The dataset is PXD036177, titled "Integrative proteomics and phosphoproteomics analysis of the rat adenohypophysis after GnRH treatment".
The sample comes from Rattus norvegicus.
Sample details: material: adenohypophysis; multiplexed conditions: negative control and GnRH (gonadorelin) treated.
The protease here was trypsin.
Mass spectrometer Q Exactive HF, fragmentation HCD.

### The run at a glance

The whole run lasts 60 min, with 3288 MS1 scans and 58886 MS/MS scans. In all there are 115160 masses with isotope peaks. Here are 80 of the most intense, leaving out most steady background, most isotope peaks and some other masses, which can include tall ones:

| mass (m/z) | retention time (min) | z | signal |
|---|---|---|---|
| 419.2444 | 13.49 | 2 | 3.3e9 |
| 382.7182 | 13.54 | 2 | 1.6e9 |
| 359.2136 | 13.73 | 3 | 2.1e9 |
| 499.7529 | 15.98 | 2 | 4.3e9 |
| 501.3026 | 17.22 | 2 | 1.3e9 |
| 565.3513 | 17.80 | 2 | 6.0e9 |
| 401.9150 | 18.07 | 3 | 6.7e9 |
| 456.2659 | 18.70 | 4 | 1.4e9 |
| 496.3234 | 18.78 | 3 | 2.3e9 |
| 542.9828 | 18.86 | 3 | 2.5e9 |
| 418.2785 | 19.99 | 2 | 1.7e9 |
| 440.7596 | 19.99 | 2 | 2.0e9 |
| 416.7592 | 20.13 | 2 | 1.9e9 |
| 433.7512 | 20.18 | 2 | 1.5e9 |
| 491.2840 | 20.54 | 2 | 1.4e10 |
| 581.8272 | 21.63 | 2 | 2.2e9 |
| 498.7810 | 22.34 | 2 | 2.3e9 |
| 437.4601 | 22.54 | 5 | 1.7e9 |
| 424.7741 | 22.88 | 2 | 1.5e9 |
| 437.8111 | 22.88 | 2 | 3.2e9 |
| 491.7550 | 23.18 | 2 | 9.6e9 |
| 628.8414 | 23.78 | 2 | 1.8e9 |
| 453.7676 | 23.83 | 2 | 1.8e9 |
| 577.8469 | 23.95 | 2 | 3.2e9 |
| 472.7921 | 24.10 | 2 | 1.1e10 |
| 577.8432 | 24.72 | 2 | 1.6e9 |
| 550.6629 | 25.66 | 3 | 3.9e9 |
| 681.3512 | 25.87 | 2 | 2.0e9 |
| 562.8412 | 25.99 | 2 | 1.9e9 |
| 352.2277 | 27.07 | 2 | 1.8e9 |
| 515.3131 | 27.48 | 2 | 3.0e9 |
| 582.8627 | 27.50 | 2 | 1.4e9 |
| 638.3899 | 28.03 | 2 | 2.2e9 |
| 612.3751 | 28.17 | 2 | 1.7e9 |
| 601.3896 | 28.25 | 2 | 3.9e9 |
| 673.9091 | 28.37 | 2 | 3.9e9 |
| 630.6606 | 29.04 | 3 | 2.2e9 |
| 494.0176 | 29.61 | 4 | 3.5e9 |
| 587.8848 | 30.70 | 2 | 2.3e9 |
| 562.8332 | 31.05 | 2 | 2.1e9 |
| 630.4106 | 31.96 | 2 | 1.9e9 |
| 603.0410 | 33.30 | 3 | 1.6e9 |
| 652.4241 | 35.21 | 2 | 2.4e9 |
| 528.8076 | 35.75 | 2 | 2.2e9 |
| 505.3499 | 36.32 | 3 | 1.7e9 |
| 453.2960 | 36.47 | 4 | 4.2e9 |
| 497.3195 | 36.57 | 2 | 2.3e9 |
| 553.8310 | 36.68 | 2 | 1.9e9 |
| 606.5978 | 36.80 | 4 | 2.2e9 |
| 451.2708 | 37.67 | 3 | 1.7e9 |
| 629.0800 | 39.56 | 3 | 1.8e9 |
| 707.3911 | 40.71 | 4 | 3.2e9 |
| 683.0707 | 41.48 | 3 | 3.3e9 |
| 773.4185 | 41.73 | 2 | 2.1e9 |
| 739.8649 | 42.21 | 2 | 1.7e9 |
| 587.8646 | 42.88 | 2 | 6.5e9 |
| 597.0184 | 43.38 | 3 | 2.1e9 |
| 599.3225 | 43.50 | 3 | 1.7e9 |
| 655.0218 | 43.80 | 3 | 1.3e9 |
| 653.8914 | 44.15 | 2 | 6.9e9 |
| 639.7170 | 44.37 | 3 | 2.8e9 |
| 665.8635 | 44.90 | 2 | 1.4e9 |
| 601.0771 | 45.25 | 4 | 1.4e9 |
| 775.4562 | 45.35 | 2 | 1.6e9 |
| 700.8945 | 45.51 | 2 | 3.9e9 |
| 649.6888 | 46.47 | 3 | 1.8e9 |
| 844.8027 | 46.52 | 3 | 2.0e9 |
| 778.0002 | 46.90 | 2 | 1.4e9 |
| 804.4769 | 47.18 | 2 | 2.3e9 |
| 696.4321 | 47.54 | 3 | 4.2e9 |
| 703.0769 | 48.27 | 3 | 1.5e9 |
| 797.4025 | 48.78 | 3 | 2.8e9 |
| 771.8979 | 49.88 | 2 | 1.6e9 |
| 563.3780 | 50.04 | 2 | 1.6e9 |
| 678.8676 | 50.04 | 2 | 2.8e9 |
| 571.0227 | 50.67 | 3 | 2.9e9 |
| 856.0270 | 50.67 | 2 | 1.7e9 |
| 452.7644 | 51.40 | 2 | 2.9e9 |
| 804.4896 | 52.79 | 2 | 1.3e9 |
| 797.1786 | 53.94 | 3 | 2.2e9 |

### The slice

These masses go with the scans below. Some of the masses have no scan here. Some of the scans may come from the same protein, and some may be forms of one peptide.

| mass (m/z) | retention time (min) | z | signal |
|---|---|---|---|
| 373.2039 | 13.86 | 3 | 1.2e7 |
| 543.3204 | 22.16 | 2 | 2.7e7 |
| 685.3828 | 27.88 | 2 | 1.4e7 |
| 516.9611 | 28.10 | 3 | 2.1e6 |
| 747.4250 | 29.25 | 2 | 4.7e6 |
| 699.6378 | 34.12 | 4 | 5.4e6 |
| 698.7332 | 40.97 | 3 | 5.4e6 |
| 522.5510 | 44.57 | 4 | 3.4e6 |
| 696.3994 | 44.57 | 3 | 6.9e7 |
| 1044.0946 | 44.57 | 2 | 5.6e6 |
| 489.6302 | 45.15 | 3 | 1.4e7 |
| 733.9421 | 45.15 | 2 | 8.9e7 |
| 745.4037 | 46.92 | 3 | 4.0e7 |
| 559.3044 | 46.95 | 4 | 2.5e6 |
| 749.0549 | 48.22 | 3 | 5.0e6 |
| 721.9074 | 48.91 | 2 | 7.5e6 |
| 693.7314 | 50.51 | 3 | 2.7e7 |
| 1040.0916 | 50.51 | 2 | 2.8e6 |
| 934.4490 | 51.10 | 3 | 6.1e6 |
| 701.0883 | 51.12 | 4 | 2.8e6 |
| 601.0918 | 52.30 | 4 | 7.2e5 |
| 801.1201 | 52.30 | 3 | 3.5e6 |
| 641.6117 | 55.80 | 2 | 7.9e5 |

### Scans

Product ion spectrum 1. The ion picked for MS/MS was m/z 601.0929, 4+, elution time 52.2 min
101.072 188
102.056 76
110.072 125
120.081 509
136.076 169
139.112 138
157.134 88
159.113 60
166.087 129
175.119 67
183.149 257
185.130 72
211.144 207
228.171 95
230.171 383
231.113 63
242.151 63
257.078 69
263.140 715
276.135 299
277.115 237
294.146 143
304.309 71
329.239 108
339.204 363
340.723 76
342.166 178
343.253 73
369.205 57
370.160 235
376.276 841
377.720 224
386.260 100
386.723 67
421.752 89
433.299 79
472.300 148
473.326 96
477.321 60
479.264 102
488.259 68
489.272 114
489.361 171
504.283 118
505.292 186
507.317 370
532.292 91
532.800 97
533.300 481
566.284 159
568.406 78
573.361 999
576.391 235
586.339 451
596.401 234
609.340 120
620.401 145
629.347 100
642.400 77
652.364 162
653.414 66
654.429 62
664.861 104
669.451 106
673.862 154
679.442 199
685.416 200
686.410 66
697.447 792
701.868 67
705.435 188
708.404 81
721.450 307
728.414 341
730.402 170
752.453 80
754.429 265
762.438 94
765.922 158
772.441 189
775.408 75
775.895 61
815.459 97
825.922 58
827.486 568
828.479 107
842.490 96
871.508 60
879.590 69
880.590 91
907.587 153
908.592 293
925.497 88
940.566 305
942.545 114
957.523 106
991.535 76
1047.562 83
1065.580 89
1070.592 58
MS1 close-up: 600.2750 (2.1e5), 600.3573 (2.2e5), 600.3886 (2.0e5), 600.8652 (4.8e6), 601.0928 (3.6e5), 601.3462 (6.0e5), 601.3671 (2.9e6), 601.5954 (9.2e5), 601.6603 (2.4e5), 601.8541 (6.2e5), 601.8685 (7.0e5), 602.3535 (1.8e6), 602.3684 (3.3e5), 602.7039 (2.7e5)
Matched peaks:
376.276	y1 +K[TMT6plex]
489.361	y2 +I
576.391	y3 +S
705.435	y4 +E
842.490	y5 +H
421.752	y5 2+
957.523	y6 +D
479.264	y6 2+
1070.592	y7 +L
609.340	y8 2+ +F
673.862	y9 2+ +E
730.402	y10 2+ +L
765.922	y11 2+ +A
815.459	y12 2+ +V
343.253	b1 +[TMT6plex]-L
472.300	b2 +E
586.339	b3 +N
685.416	b4 +V
772.441	b5 +S
871.508	b6 +V
942.545	b7 +A
664.861	y9-H2O 2+
754.429	b5-H2O
102.056	immonium E
110.072	immonium H
120.081	immonium F
230.171	tag ion
Peptide call: [TMT6plex]-LENVSVALEFLDHESIK[TMT6plex]
Certainty: secure
Lower-ranked matches: -
Source protein: Filamin B (Flnb, A0A0G2JXT8)

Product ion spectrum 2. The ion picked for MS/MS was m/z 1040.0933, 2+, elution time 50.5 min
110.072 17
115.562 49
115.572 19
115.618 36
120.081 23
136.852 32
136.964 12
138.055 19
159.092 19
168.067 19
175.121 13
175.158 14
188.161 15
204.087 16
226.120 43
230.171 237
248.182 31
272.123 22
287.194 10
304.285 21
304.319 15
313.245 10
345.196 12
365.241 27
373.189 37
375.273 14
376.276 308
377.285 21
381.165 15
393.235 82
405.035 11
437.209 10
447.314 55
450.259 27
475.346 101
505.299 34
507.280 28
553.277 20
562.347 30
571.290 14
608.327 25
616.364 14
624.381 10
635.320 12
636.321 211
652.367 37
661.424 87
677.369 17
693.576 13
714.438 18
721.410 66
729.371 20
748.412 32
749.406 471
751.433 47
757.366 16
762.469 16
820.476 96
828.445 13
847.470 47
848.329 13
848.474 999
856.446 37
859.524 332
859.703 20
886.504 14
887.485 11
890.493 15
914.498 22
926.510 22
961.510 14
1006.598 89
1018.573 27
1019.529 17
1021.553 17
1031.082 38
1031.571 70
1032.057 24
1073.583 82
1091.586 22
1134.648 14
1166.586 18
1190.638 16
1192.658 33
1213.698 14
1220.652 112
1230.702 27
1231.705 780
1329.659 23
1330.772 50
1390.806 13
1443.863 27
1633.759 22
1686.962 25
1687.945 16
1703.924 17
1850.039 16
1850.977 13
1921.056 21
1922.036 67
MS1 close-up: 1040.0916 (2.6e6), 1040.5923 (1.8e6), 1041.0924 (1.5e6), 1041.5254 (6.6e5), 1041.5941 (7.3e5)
Matched peaks:
376.276	y1 +K[TMT6plex]
475.346	y2 +V
661.424	y3 +W
762.469	y4 +T
859.524	y5 +P
1006.598	y6 +F
1134.648	y7 +Q
1231.705	y8 +P
616.364	y8 2+
1330.772	y9 +V
1443.863	y10 +L
1686.962	y13 +GGE
393.235	b1 +[TMT6plex]-Y
450.259	b2 +G
507.280	b3 +G
636.321	b4 +E
749.406	b5 +L
848.474	b6 +V
1073.583	b8 +PQ
1220.652	b9 +F
1703.924	b13
1213.698	y8-H2O
365.241	a1
608.327	a4
721.410	a5
820.476	a6
1192.658	a9
1031.082	precursor-H2O 2+
1031.571	precursor-NH3 2+
226.120	int. PQ
373.189	int. PQF
571.290	int. PQFPT
757.366	int. PQFPTW
120.081	immonium F
159.092	immonium W
230.171	tag ion
Peptide call: [TMT6plex]-YGGELVPQFPTWVK[TMT6plex]
Certainty: secure
Lower-ranked matches: -
Source protein: Filamin B (Flnb, A0A0G2JXT8)
Likely co-fragmented peptide: [TMT6plex]-GFAFVYFENVDDAK[TMT6plex] (2+, m/z 1040.55): y2 447.314, b3 505.299, b4 652.367, y4 677.369, b5 751.433, b6 914.498, y7 1019.529, y8 1166.586, y9 1329.659

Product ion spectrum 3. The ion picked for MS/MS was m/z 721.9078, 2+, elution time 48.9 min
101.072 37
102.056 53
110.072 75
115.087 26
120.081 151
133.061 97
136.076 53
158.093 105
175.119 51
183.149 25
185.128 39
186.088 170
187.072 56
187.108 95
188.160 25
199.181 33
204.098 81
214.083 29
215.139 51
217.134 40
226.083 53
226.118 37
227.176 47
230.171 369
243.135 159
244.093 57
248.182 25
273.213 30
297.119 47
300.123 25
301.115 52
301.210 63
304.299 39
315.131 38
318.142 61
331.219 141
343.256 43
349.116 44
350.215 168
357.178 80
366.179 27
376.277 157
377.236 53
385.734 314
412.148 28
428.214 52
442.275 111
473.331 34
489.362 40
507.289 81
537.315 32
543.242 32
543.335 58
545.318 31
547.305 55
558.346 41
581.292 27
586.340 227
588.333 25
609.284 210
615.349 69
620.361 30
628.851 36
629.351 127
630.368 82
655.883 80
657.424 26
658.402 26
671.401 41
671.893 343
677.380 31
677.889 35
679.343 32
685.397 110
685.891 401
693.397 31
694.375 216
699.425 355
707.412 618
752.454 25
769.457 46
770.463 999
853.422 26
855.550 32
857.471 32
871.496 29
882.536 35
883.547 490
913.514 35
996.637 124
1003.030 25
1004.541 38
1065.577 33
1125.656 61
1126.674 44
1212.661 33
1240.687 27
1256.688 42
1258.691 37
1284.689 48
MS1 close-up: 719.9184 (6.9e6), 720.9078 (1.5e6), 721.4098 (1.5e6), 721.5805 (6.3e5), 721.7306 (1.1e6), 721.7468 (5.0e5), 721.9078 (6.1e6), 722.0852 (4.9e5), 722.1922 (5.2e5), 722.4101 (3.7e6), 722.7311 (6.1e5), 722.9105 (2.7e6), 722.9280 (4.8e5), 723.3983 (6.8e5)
Matched peaks:
133.061	y1 +N
204.098	y2 +A
318.142	y3 +N
857.471	y8
331.219	b1 +[TMT6plex]-T
586.340	b4 +PSA
699.425	b5 +L
770.463	b6 +A
883.547	b7 +I
996.637	b8 +L
186.088	y2-H2O
187.072	y2-NH3
301.115	y3-NH3
543.242	y5-NH3
752.454	b6-H2O
558.346	a4
855.550	a7
297.119	int. ENA-H2O
315.131	int. ENA
357.178	int. LEN
428.214	int. LENA
102.056	immonium E
230.171	tag ion
Peptide call: [TMT6plex]-TPSALAILENAN
Certainty: secure
Lower-ranked matches: -
Source protein: Fructose-bisphosphate aldolase C (Aldoc, P09117)

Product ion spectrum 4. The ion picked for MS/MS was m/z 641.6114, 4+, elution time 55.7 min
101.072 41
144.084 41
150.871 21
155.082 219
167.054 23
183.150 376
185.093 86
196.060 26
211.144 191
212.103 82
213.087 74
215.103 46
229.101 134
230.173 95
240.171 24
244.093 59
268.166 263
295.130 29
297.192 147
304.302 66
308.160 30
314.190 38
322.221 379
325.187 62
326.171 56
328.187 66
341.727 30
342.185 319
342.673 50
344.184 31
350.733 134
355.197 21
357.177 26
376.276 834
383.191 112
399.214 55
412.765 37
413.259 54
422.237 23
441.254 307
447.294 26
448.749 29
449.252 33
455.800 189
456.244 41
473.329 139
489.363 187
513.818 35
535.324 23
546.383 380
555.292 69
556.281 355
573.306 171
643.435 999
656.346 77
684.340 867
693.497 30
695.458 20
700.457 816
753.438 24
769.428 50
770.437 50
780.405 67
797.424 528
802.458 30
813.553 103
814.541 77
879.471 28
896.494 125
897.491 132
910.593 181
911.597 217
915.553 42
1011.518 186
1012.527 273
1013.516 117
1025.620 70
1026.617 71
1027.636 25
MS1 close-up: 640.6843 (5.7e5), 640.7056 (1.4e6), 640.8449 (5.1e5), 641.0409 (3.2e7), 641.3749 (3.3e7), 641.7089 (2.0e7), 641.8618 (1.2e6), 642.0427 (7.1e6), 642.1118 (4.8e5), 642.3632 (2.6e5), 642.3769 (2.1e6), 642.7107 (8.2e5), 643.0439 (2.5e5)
Matched peaks:
376.276	y1 +K[TMT6plex]
489.363	y2 +L
546.383	y3 +G
643.435	y4 +P
322.221	y4 2+
700.457	y5 +G
350.733	y5 2+
555.292	b13 3+
212.103	int. GPG
268.166	int. PGL
325.187	int. GPGL
101.072	immonium Q
230.173	tag ion
Peptide call: [TMT6plex]-VAVNEGC[Carbamidomethyl]QPSRVHAQGPGLK[TMT6plex] selected as M+1
Certainty: uncertain
Lower-ranked matches: -
Source protein: Filamin B (Flnb, A0A0G2JXT8), if the peptide is right

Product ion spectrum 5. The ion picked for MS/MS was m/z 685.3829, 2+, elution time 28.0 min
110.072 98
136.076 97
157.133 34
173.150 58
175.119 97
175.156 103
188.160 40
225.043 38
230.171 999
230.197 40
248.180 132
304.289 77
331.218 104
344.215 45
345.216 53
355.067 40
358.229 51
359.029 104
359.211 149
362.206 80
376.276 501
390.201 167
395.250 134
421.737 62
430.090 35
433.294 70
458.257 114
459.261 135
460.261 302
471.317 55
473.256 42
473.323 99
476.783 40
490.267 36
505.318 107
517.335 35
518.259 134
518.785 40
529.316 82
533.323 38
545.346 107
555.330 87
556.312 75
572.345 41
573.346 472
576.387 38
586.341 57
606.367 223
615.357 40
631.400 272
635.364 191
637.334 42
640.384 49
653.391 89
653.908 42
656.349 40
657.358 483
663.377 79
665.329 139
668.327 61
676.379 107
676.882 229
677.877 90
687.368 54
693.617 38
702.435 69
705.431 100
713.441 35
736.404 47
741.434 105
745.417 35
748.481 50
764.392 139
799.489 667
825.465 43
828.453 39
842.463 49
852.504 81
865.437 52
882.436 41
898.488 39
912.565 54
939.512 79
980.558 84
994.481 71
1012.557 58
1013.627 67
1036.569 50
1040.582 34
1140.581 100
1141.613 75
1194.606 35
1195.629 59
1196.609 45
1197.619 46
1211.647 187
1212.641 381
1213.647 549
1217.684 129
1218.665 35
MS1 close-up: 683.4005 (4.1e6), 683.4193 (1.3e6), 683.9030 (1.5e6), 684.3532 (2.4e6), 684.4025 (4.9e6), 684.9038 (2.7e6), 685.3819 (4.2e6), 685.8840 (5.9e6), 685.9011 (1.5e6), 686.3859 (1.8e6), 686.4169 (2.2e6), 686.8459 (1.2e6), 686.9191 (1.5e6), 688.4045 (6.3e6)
Matched peaks:
376.276	y1 +K[TMT6plex]
505.318	y2 +E
606.367	y3 +T
705.431	y4 +V
852.504	y5 +F
980.558	y6 +Q
390.201	b1 +[TMT6plex]-C[Carbamidomethyl]
518.259	b2 +Q
665.329	b3 +F
764.392	b4 +V
865.437	b5 +T
994.481	b6 +E
344.215	y4-H2O 2+
362.206	a1
490.267	a2
637.334	a3
736.404	a4
676.379	precursor-H2O 2+
230.171	tag ion
Peptide call: [TMT6plex]-C[Carbamidomethyl]QFVTEK[TMT6plex]
Certainty: secure
Lower-ranked matches: -
Source protein: Fructose-bisphosphate aldolase C (Aldoc, P09117)

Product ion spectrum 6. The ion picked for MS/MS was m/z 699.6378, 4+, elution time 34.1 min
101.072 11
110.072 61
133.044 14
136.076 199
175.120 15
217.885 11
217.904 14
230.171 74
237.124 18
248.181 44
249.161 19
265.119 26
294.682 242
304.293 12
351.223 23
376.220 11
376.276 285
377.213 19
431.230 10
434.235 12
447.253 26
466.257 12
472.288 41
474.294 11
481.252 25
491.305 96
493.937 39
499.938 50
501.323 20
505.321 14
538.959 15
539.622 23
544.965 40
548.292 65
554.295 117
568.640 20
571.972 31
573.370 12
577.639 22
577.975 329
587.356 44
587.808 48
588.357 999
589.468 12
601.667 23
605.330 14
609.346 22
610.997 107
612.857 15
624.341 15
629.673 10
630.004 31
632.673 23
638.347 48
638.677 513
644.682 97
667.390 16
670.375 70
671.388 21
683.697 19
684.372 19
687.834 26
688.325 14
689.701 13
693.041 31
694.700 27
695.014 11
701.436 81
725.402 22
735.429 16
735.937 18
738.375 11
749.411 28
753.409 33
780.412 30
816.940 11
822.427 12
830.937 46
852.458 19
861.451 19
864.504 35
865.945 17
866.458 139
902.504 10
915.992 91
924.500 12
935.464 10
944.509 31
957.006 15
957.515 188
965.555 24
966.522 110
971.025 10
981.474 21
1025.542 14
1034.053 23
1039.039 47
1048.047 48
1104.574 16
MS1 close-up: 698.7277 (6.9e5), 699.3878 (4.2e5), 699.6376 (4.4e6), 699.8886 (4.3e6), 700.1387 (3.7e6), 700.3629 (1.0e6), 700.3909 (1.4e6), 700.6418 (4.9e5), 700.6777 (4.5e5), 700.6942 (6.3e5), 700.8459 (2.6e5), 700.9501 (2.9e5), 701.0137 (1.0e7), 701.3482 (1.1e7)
Matched peaks:
376.276	y1 +K[TMT6plex]
491.305	y2 +D
588.357	y3 +P
294.682	y3 2+
701.436	y4 +I
351.223	y4 2+
864.504	y5 +Y
965.555	y6 +T
501.323	b3 +[TMT6plex]-ATV
753.409	b5 +HD
377.213	b5 2+
434.235	b6 2+ +N
612.857	b7 2+ +K[TMT6plex]
670.375	b8 2+ +D
447.253	b8 3+
466.257	b9 3+ +G
749.411	b10 2+ +T
499.938	b10 3+
830.937	b11 2+ +Y
554.295	b11 3+
866.458	b12 2+ +A
577.975	b12 3+
915.992	b13 2+ +V
610.997	b13 3+
966.522	b14 2+ +T
644.682	b14 3+
1048.047	b15 2+ +Y
1104.574	b16 2+ +I
822.427	b11-NH3 2+
957.515	b14-H2O 2+
1039.039	b15-H2O 2+
237.124	int. TY-CO
265.119	int. TY
110.072	immonium H
136.076	immonium Y
230.171	tag ion
Peptide call: [TMT6plex]-ATVHDNK[TMT6plex]DGTYAVTYIPDK[TMT6plex]
Certainty: secure
Lower-ranked matches: -
Source protein: Filamin B (Flnb, A0A0G2JXT8)

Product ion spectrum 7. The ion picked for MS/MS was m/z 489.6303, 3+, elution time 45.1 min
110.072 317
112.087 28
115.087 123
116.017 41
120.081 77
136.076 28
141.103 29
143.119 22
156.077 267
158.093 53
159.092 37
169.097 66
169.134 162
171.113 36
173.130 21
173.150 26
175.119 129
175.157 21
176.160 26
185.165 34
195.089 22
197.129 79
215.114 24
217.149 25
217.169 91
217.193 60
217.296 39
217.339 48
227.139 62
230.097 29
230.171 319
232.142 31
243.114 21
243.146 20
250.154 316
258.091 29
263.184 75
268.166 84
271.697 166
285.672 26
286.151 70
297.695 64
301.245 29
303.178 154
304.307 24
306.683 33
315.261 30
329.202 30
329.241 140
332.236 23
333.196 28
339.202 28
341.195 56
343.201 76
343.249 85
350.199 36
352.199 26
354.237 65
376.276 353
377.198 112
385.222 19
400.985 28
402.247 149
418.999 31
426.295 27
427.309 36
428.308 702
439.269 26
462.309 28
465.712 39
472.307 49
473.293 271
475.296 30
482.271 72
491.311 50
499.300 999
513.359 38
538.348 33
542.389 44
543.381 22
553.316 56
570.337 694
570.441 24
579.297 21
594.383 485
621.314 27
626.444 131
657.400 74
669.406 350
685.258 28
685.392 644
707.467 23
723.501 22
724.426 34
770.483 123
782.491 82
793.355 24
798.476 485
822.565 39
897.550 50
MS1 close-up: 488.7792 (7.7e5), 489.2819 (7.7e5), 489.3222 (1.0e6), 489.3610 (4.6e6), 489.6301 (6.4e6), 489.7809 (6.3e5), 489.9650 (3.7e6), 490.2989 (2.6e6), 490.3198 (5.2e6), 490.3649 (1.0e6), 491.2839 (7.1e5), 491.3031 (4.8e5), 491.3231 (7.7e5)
Matched peaks:
175.119	y1 +R
232.142	y2 +G
303.178	y3 +A
402.247	y4 +V
499.300	y5 +P
250.154	y5 2+
570.337	y6 +A
285.672	y6 2+
669.406	y7 +V
782.491	y8 +L
329.241	b1 +[TMT6plex]-V
428.308	b2 +V
685.392	b4 +PC[Carbamidomethyl]
798.476	b5 +L
897.550	b6 +V
158.093	y1-NH3
215.114	y2-NH3
286.151	y3-NH3
385.222	y4-NH3
482.271	y5-NH3
553.316	y6-NH3
301.245	a1
657.400	a4
770.483	a5
141.103	int. AP-CO
143.119	int. VA-CO
169.097	int. AP
169.134	int. VP-CO
171.113	int. VA
197.129	int. VP
230.097	int. PC[Carbamidomethyl]-CO
258.091	int. PC[Carbamidomethyl]
268.166	int. VAP
339.202	int. APVA
112.087	immonium R-NH3
230.171	tag ion
Peptide call: [TMT6plex]-VVPC[Carbamidomethyl]LVAPVAGR
Certainty: secure
Lower-ranked matches: -
Source protein: Filamin B (Flnb, A0A0G2JXT8)

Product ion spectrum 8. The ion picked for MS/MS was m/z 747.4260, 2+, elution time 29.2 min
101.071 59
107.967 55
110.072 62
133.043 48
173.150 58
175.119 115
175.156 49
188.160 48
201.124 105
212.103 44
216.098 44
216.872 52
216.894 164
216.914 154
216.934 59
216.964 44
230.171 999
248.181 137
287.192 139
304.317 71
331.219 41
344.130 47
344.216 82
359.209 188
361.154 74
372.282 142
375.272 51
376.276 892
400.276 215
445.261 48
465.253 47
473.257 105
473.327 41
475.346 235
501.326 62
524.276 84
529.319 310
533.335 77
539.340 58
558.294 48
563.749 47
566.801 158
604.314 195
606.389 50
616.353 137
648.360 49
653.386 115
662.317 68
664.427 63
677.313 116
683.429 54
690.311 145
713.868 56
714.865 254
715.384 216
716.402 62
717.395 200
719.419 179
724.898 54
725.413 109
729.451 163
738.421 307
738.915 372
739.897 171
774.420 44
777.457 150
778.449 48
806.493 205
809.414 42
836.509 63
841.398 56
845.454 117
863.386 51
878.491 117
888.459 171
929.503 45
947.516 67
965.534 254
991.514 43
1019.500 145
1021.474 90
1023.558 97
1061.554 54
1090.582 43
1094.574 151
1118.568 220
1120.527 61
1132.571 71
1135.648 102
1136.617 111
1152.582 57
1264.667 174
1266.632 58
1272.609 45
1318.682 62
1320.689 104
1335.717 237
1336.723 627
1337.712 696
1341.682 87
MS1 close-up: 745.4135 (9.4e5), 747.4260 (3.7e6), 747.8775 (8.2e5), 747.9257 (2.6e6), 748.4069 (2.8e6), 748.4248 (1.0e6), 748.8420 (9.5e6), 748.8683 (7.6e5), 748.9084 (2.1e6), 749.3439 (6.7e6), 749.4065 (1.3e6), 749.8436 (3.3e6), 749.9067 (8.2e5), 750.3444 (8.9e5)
Matched peaks:
376.276	y1 +K[TMT6plex]
475.346	y2 +V
606.389	y3 +M
777.457	y5 +GN
878.491	y6 +T
965.534	y7 +S
1094.574	y8 +E
287.192	b1 +[TMT6plex]-G
400.276	b2 +I
529.319	b3 +E
616.353	b4 +S
717.395	b5 +T
774.420	b6 +G
888.459	b7 +N
1019.500	b8 +M
1118.568	b9 +V
947.516	y7-H2O
372.282	a2
501.326	a3
991.514	a8
1090.582	a9
738.421	precursor-H2O 2+
738.915	precursor-NH3 2+
230.171	tag ion
Peptide call: [TMT6plex]-GIESTGNMVK[TMT6plex]
Certainty: secure
Lower-ranked matches: -
Source protein: Filamin B (Flnb, A0A0G2JXT8)

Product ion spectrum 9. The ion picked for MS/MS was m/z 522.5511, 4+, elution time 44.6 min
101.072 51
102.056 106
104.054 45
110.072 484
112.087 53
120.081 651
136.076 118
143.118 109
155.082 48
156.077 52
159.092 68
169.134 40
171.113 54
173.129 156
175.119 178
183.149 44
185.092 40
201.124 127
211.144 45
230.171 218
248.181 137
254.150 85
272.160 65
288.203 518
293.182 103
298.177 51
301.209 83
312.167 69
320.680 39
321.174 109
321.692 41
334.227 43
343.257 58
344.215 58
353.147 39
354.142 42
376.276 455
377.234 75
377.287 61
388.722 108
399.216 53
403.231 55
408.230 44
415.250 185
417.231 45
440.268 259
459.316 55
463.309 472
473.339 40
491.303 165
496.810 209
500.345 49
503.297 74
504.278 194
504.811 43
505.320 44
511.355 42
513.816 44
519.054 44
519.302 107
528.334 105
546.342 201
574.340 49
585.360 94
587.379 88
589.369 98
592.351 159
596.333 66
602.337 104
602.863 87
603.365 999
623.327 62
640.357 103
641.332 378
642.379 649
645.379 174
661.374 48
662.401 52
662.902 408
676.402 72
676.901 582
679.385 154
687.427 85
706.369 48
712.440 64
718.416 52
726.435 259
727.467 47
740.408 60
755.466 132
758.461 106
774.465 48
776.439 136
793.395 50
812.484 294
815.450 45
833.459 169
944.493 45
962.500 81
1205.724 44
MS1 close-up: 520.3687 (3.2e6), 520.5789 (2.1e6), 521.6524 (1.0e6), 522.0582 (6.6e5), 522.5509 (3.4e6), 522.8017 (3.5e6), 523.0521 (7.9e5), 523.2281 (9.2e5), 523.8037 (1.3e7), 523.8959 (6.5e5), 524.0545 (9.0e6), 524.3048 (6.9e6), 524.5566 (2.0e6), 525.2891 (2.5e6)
Matched peaks:
376.276	y1 +K[TMT6plex]
463.309	y2 +S
592.351	y3 +E
679.385	y4 +S
776.439	y5 +P
388.722	y5 2+
833.459	y6 +G
417.231	y6 2+
962.500	y7 +E
415.250	b3 +[TMT6plex]-GAG
528.334	b4 +I
585.360	b5 +G
642.379	b6 +G
755.466	b7 +L
812.484	b8 +G
574.340	y3-H2O
661.374	y4-H2O
815.450	y6-H2O
408.230	y6-H2O 2+
944.493	y7-H2O
727.467	a7
254.150	int. GIT-H2O
272.160	int. GIT
102.056	immonium E
230.171	tag ion
Peptide call: [TMT6plex]-GAGIGGLGITVEGPSESK[TMT6plex]
Certainty: secure
Lower-ranked matches: -
Source protein: Filamin B (Flnb, A0A0G2JXT8)

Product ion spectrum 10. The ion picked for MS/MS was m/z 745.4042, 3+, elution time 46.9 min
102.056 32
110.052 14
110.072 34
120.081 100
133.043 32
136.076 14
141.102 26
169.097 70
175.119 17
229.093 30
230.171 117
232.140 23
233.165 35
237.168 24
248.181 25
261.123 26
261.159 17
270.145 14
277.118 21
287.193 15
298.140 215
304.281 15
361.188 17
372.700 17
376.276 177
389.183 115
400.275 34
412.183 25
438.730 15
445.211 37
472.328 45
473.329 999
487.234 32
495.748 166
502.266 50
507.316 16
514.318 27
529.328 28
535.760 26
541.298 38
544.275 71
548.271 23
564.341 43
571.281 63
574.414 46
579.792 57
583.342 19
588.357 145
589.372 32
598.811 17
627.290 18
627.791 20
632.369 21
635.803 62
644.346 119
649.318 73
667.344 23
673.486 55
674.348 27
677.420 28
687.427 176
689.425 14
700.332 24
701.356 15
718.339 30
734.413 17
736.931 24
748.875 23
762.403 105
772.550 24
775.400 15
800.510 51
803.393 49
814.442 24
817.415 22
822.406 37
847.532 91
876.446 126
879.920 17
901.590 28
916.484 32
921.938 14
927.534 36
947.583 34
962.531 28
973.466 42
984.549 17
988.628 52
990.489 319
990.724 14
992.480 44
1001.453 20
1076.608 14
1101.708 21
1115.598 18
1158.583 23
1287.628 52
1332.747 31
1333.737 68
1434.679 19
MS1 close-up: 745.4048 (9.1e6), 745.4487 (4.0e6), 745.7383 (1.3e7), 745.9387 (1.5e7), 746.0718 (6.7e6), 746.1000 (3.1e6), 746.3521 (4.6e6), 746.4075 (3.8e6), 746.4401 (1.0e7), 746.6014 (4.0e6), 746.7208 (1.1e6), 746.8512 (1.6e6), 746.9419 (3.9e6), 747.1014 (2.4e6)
Matched peaks:
376.276	y1 +K[TMT6plex]
473.329	y2 +P
237.168	y2 2+
588.357	y3 +D
687.427	y4 +V
800.510	y5 +I
947.583	y6 +F
548.271	b3 +[TMT6plex]-TGC[Carbamidomethyl]
649.318	b4 +T
762.403	b5 +I
876.446	b6 +N
990.489	b7 +N
1158.583	b9 +PA
1287.628	b10 +E
1434.679	b11 +F
973.466	b7-NH3
734.413	a5
141.102	int. PA-CO
169.097	int. PA
229.093	int. NN
233.165	int. FI-CO
261.159	int. FI
277.118	int. EF
298.140	int. PAE
412.183	int. NPAE
445.211	int. PAEF
102.056	immonium E
120.081	immonium F
133.043	immonium C(cam)
230.171	tag ion
Peptide call: [TMT6plex]-TGC[Carbamidomethyl]TINNPAEFIVDPK[TMT6plex]
Certainty: secure
Lower-ranked matches: -
Source protein: Filamin B (Flnb, A0A0G2JXT8)
Likely co-fragmented peptide: [TMT6plex]-GLEDGLLGMK[TMT6plex] (2+, m/z 745.94): b2 400.275, y2 507.316, y3 564.341, b4 644.346, y4 677.420, y6 847.532, b7 927.534, b9 1115.598

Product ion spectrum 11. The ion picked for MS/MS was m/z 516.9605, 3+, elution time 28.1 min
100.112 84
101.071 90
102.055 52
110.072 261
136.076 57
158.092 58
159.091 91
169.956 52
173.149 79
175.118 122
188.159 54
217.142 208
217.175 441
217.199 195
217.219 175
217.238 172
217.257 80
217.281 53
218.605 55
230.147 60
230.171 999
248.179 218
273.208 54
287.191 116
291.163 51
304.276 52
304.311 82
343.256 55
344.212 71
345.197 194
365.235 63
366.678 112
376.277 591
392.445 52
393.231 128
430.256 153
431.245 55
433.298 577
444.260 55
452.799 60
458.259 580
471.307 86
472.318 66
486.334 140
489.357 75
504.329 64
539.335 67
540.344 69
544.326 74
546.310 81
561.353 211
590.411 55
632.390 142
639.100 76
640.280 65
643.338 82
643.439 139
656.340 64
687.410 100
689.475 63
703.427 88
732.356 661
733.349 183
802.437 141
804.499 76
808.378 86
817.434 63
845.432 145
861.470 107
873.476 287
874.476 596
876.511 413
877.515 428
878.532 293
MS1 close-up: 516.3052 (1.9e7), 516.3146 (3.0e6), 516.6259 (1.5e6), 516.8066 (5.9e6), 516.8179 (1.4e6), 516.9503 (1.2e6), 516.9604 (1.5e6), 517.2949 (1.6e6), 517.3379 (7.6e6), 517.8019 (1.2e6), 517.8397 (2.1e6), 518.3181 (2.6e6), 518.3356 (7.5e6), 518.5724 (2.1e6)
Matched peaks:
376.277	y1 +K[TMT6plex]
433.298	y2 +G
561.353	y3 +Q
632.390	y4 +A
703.427	y5 +A
430.256	b2 +[TMT6plex]-AE
732.356	b5 +MNG
845.432	b6 +L
544.326	y3-NH3
273.208	a1
101.071	immonium Q
102.055	immonium E
230.171	tag ion
Peptide call: [TMT6plex]-AEMNGLAAQGK[TMT6plex] selected as M+1
Certainty: secure
Lower-ranked matches: -
Source protein: Fructose-bisphosphate aldolase C (Aldoc, P09117)

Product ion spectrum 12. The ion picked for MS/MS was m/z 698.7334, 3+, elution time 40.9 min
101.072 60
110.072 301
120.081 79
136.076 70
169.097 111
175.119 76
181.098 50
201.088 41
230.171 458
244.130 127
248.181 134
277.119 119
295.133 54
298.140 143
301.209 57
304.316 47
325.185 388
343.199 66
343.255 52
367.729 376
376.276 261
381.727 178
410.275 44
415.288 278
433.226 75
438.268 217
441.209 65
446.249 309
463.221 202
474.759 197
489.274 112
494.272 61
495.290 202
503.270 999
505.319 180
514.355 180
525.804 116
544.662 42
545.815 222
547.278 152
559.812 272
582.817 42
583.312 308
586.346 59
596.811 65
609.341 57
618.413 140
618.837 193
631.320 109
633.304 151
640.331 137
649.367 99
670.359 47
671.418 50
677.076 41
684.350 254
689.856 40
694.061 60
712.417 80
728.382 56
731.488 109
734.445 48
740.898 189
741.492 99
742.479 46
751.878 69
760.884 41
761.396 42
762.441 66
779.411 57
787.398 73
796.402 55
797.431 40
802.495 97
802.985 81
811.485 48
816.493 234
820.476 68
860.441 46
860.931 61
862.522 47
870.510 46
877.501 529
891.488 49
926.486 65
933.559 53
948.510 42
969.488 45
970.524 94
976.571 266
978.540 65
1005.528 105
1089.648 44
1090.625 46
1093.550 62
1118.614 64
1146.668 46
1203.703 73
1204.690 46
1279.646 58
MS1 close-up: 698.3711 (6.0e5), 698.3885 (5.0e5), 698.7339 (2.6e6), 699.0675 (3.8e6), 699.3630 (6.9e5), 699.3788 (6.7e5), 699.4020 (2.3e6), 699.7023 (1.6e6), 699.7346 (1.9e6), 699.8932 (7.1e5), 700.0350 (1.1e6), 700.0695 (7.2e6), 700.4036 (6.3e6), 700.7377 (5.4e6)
Matched peaks:
295.133	y2 +EF
463.221	y4 +PA
820.476	y5 +K[TMT6plex]
877.501	y6 +G
976.571	y7 +V
1089.648	y8 +L
1146.668	y9 +G
1203.703	y10 +G
301.209	b1 +[TMT6plex]-A
438.268	b2 +H
495.290	b3 +G
649.367	b5 +PG
325.185	b5 2+
762.441	b6 +L
381.727	b6 2+
891.488	b7 +E
446.249	b7 2+
948.510	b8 +G
474.759	b8 2+
1005.528	b9 +G
503.270	b9 2+
1118.614	b10 +L
559.812	b10 2+
609.341	b11 2+ +V
816.493	b13 2+ +GK[TMT6plex]
277.119	y2-H2O
494.272	b9-H2O 2+
410.275	a2
1090.625	a10
169.097	int. PA
201.088	int. AE
298.140	int. PAE
415.288	int. GK[TMT6plex]
514.355	int. VGK[TMT6plex]
110.072	immonium H
120.081	immonium F
230.171	tag ion
Peptide call: [TMT6plex]-AHGPGLEGGLVGK[TMT6plex]PAEF
Certainty: secure
Lower-ranked matches: -
Source protein: Filamin B (Flnb, A0A0G2JXT8)

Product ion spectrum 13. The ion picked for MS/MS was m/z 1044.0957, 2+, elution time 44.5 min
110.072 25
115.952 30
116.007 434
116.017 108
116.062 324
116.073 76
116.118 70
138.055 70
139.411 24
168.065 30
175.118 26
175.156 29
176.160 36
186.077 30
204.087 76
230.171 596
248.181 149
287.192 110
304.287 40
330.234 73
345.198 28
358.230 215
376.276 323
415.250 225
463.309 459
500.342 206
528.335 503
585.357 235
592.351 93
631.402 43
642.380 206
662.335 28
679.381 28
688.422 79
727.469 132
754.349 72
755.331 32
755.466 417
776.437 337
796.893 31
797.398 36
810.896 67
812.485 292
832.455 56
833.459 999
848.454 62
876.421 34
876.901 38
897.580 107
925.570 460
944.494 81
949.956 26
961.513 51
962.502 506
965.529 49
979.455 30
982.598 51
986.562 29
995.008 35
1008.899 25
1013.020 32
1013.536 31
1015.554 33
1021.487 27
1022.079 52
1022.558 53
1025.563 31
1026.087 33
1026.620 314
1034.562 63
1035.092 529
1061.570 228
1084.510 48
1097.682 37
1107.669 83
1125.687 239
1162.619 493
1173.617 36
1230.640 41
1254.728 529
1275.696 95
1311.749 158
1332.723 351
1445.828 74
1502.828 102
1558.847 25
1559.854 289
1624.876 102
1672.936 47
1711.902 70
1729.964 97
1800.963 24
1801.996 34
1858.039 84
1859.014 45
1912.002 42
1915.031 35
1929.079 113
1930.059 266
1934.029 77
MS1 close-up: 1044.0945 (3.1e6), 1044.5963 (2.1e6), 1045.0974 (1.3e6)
The same neutral mass as scan 9, in a different charge state and at about the same time. Recurring here: scan 9's b8, y1, y2, y3, y4, y5, y6 and y7.
Matched peaks:
376.276	y1 +K[TMT6plex]
463.309	y2 +S
592.351	y3 +E
679.381	y4 +S
776.437	y5 +P
833.459	y6 +G
962.502	y7 +E
1061.570	y8 +V
1162.619	y9 +T
1275.696	y10 +I
1332.723	y11 +G
1502.828	y13 +GL
1559.854	y14 +G
1672.936	y15 +I
1729.964	y16 +G
287.192	b1 +[TMT6plex]-G
358.230	b2 +A
415.250	b3 +G
528.335	b4 +I
585.357	b5 +G
642.380	b6 +G
755.466	b7 +L
812.485	b8 +G
925.570	b9 +I
1026.620	b10 +T
1125.687	b11 +V
1254.728	b12 +E
1311.749	b13 +G
1624.876	b16 +PSE
1711.902	b17 +S
944.494	y7-H2O
1107.669	b11-H2O
330.234	a2
500.342	a4
727.469	a7
1035.092	precursor-H2O 2+
230.171	tag ion
Peptide call: [TMT6plex]-GAGIGGLGITVEGPSESK[TMT6plex]
Certainty: secure
Lower-ranked matches: -
Source protein: Filamin B (Flnb, A0A0G2JXT8)

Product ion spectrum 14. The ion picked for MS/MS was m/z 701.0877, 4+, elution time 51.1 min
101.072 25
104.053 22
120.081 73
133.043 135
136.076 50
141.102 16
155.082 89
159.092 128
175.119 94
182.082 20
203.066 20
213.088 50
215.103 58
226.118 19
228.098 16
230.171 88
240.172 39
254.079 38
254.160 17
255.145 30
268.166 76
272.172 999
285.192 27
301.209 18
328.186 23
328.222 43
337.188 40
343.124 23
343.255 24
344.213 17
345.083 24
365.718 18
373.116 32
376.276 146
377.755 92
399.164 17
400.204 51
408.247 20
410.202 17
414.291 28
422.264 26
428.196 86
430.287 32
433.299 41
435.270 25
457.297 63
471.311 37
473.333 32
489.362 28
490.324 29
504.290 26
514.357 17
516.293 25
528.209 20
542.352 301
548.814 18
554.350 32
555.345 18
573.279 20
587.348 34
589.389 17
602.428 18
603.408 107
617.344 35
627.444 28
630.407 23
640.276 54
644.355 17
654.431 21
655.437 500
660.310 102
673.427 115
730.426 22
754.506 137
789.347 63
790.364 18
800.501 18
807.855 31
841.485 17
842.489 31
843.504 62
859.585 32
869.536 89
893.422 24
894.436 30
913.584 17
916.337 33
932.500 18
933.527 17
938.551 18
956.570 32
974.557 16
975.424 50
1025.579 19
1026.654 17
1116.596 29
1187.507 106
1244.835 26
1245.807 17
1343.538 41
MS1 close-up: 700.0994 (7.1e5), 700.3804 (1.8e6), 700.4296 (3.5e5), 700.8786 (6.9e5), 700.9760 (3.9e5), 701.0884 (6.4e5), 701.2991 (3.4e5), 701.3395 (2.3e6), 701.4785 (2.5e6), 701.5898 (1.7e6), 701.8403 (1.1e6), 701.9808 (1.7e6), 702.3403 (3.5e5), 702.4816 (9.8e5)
Matched peaks:
175.119	y1 +R
272.172	y2 +P
573.279	y4 +WD
660.310	y5 +S
789.347	y6 +E
975.424	y7 +W
1187.507	y9 +PD
807.855	y13 2+
301.209	b1 +[TMT6plex]-A
414.291	b2 +L
471.311	b3 +G
542.352	b4 +A
655.437	b5 +L
754.506	b6 +V
869.536	b7 +D
956.570	b8 +S
1116.596	b9 +C[Carbamidomethyl]
254.160	y2-H2O
255.145	y2-NH3
938.551	b8-H2O
514.357	a4
627.444	a5
155.082	int. PG
203.066	int. DS
213.088	int. PD
215.103	int. VD
226.118	int. APG
268.166	int. PGL
328.186	int. LVD
373.116	int. C[Carbamidomethyl]PD
399.164	int. PDW
428.196	int. PGLC[Carbamidomethyl]
528.209	int. PDWE
640.276	int. PGLC[Carbamidomethyl]PD
133.043	immonium C(cam)
159.092	immonium W
230.171	tag ion
Peptide call: [TMT6plex]-ALGALVDSC[Carbamidomethyl]APGLC[Carbamidomethyl]PDWESWDPR
Certainty: secure
Lower-ranked matches: -
Source protein: Filamin B (Flnb, A0A0G2JXT8)

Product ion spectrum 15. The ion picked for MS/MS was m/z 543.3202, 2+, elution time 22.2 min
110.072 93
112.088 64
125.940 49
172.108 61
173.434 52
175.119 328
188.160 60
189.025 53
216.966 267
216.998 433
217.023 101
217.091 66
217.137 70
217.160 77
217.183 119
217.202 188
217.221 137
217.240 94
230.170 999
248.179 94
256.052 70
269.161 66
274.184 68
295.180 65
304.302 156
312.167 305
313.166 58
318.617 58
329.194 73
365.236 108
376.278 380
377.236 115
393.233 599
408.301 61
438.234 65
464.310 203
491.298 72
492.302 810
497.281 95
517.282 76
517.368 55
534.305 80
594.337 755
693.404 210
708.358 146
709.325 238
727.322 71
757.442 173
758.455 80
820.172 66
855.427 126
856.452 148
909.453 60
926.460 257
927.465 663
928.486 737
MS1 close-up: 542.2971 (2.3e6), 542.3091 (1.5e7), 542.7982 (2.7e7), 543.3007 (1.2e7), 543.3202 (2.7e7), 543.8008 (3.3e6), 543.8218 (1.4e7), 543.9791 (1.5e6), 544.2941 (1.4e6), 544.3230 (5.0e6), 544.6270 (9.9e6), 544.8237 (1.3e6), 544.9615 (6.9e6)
Matched peaks:
175.119	y1 +R
329.194	y3 +PG
497.281	y5 +PA
594.337	y6 +P
693.404	y7 +V
393.233	b1 +[TMT6plex]-Y
492.302	b2 +V
757.442	b5 +PPA
312.167	y3-NH3
365.236	a1
464.310	a2
112.088	immonium R-NH3
230.170	tag ion
Peptide call: [TMT6plex]-YVPPAPGR
Certainty: secure
Lower-ranked matches: -
Source protein: Filamin B (Flnb, A0A0G2JXT8)

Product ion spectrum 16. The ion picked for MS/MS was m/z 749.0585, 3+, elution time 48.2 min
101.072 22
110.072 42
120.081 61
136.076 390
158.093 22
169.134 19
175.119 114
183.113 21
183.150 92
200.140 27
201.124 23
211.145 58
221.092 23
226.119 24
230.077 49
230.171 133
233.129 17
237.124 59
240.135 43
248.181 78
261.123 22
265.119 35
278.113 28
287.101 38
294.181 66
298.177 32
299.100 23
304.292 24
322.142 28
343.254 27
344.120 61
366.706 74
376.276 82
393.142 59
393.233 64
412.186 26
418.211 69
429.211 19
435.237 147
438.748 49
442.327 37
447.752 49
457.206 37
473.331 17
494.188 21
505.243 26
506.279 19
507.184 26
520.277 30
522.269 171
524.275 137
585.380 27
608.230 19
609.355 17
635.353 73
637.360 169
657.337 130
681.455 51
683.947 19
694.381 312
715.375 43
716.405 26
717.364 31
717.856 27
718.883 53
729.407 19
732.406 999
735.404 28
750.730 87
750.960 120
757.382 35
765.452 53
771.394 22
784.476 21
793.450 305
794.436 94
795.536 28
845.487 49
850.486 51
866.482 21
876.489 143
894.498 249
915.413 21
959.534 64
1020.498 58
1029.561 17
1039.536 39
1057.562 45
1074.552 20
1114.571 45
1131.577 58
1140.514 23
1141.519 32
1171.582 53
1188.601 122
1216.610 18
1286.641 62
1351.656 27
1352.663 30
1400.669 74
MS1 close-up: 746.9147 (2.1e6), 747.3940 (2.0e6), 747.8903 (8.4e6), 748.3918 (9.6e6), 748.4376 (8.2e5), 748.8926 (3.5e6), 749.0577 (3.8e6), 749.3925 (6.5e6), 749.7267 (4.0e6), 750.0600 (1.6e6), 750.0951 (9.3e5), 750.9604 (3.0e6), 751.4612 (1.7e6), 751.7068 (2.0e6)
Matched peaks:
175.119	y1 +R
435.237	y3 +PY
522.269	y4 +S
635.353	y5 +L
732.406	y6 +P
366.706	y6 2+
845.487	y7 +I
959.534	y8 +N
1074.552	y9 +D
1131.577	y10 +G
1188.601	y11 +G
1351.656	y12 +Y
393.233	b1 +[TMT6plex]-Y
524.275	b2 +M
637.360	b3 +I
694.381	b4 +G
793.450	b5 +V
894.498	b6 +T
1057.562	b7 +Y
1286.641	b10 +GGD
1400.669	b11 +N
158.093	y1-NH3
418.211	y3-NH3
505.243	y4-NH3
715.375	y6-NH3
717.856	y13-H2O 2+
876.489	b6-H2O
765.452	a5
1029.561	a7
183.113	int. VT-H2O
183.150	int. IP-CO
201.124	int. VT
211.145	int. IP
221.092	int. YG
230.077	int. DN
233.129	int. PY-CO
237.124	int. TY-CO
261.123	int. PY
265.119	int. TY
278.113	int. YGG
287.101	int. GDN
298.177	int. PLS
322.142	int. TYG
344.120	int. GGDN
393.142	int. YGGD
136.076	immonium Y
230.171	tag ion
1352.663	y12 isotope
Peptide call: [TMT6plex]-YMIGVTYGGDNIPLSPYR
Certainty: secure
Lower-ranked matches: -
Source protein: Filamin B (Flnb, A0A0G2JXT8)

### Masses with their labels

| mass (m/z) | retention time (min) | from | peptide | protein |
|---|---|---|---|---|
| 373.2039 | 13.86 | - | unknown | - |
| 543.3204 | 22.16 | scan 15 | [TMT6plex]-YVPPAPGR | Flnb |
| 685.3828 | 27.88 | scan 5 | [TMT6plex]-C[Carbamidomethyl]QFVTEK[TMT6plex] | Aldoc |
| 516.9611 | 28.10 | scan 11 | [TMT6plex]-AEMNGLAAQGK[TMT6plex] selected as M+1 | Aldoc |
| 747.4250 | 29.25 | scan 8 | [TMT6plex]-GIESTGNMVK[TMT6plex] | Flnb |
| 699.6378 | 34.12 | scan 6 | [TMT6plex]-ATVHDNK[TMT6plex]DGTYAVTYIPDK[TMT6plex] | Flnb |
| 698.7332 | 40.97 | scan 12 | [TMT6plex]-AHGPGLEGGLVGK[TMT6plex]PAEF | Flnb |
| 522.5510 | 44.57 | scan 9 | [TMT6plex]-GAGIGGLGITVEGPSESK[TMT6plex] | Flnb |
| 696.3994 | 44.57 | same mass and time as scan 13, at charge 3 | [TMT6plex]-GAGIGGLGITVEGPSESK[TMT6plex] | Flnb |
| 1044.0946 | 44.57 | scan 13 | [TMT6plex]-GAGIGGLGITVEGPSESK[TMT6plex] | Flnb |
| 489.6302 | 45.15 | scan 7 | [TMT6plex]-VVPC[Carbamidomethyl]LVAPVAGR | Flnb |
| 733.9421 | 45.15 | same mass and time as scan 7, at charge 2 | [TMT6plex]-VVPC[Carbamidomethyl]LVAPVAGR | Flnb |
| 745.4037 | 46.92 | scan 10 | [TMT6plex]-TGC[Carbamidomethyl]TINNPAEFIVDPK[TMT6plex] | Flnb |
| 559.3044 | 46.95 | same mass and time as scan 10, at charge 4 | [TMT6plex]-TGC[Carbamidomethyl]TINNPAEFIVDPK[TMT6plex] | Flnb |
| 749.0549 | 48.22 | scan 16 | [TMT6plex]-YMIGVTYGGDNIPLSPYR | Flnb |
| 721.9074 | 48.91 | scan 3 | [TMT6plex]-TPSALAILENAN | Aldoc |
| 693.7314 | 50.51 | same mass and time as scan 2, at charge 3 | [TMT6plex]-YGGELVPQFPTWVK[TMT6plex] | Flnb |
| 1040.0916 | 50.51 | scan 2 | [TMT6plex]-YGGELVPQFPTWVK[TMT6plex] | Flnb |
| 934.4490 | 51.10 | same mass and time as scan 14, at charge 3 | [TMT6plex]-ALGALVDSC[Carbamidomethyl]APGLC[Carbamidomethyl]PDWESWDPR | Flnb |
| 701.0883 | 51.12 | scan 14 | [TMT6plex]-ALGALVDSC[Carbamidomethyl]APGLC[Carbamidomethyl]PDWESWDPR | Flnb |
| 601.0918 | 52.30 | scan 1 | [TMT6plex]-LENVSVALEFLDHESIK[TMT6plex] | Flnb |
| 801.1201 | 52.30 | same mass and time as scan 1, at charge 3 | [TMT6plex]-LENVSVALEFLDHESIK[TMT6plex] | Flnb |
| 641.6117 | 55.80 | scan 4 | [TMT6plex]-VAVNEGC[Carbamidomethyl]QPSRVHAQGPGLK[TMT6plex] selected as M+1 (uncertain) | Flnb, if the peptide is right |

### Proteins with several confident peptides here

- Scans 1, 2, 6, 7, 8, 9, 10, 12, 13, 14, 15 and 16: 11 peptides of Filamin B (Flnb, A0A0G2JXT8). These scans cover residues 77-93, 170-192, 263-272, 658-673, 811-818, 988-999, 1045-1061, 1208-1221, 1355-1372, 1566-1584 and 1588-1605 of its 2602 residues. Scan 4 may belong here too.
- Scans 3, 5 and 11: 3 peptides of Fructose-bisphosphate aldolase C (Aldoc, P09117). These scans cover residues 158-169, 202-208 and 332-342 of its 363 residues.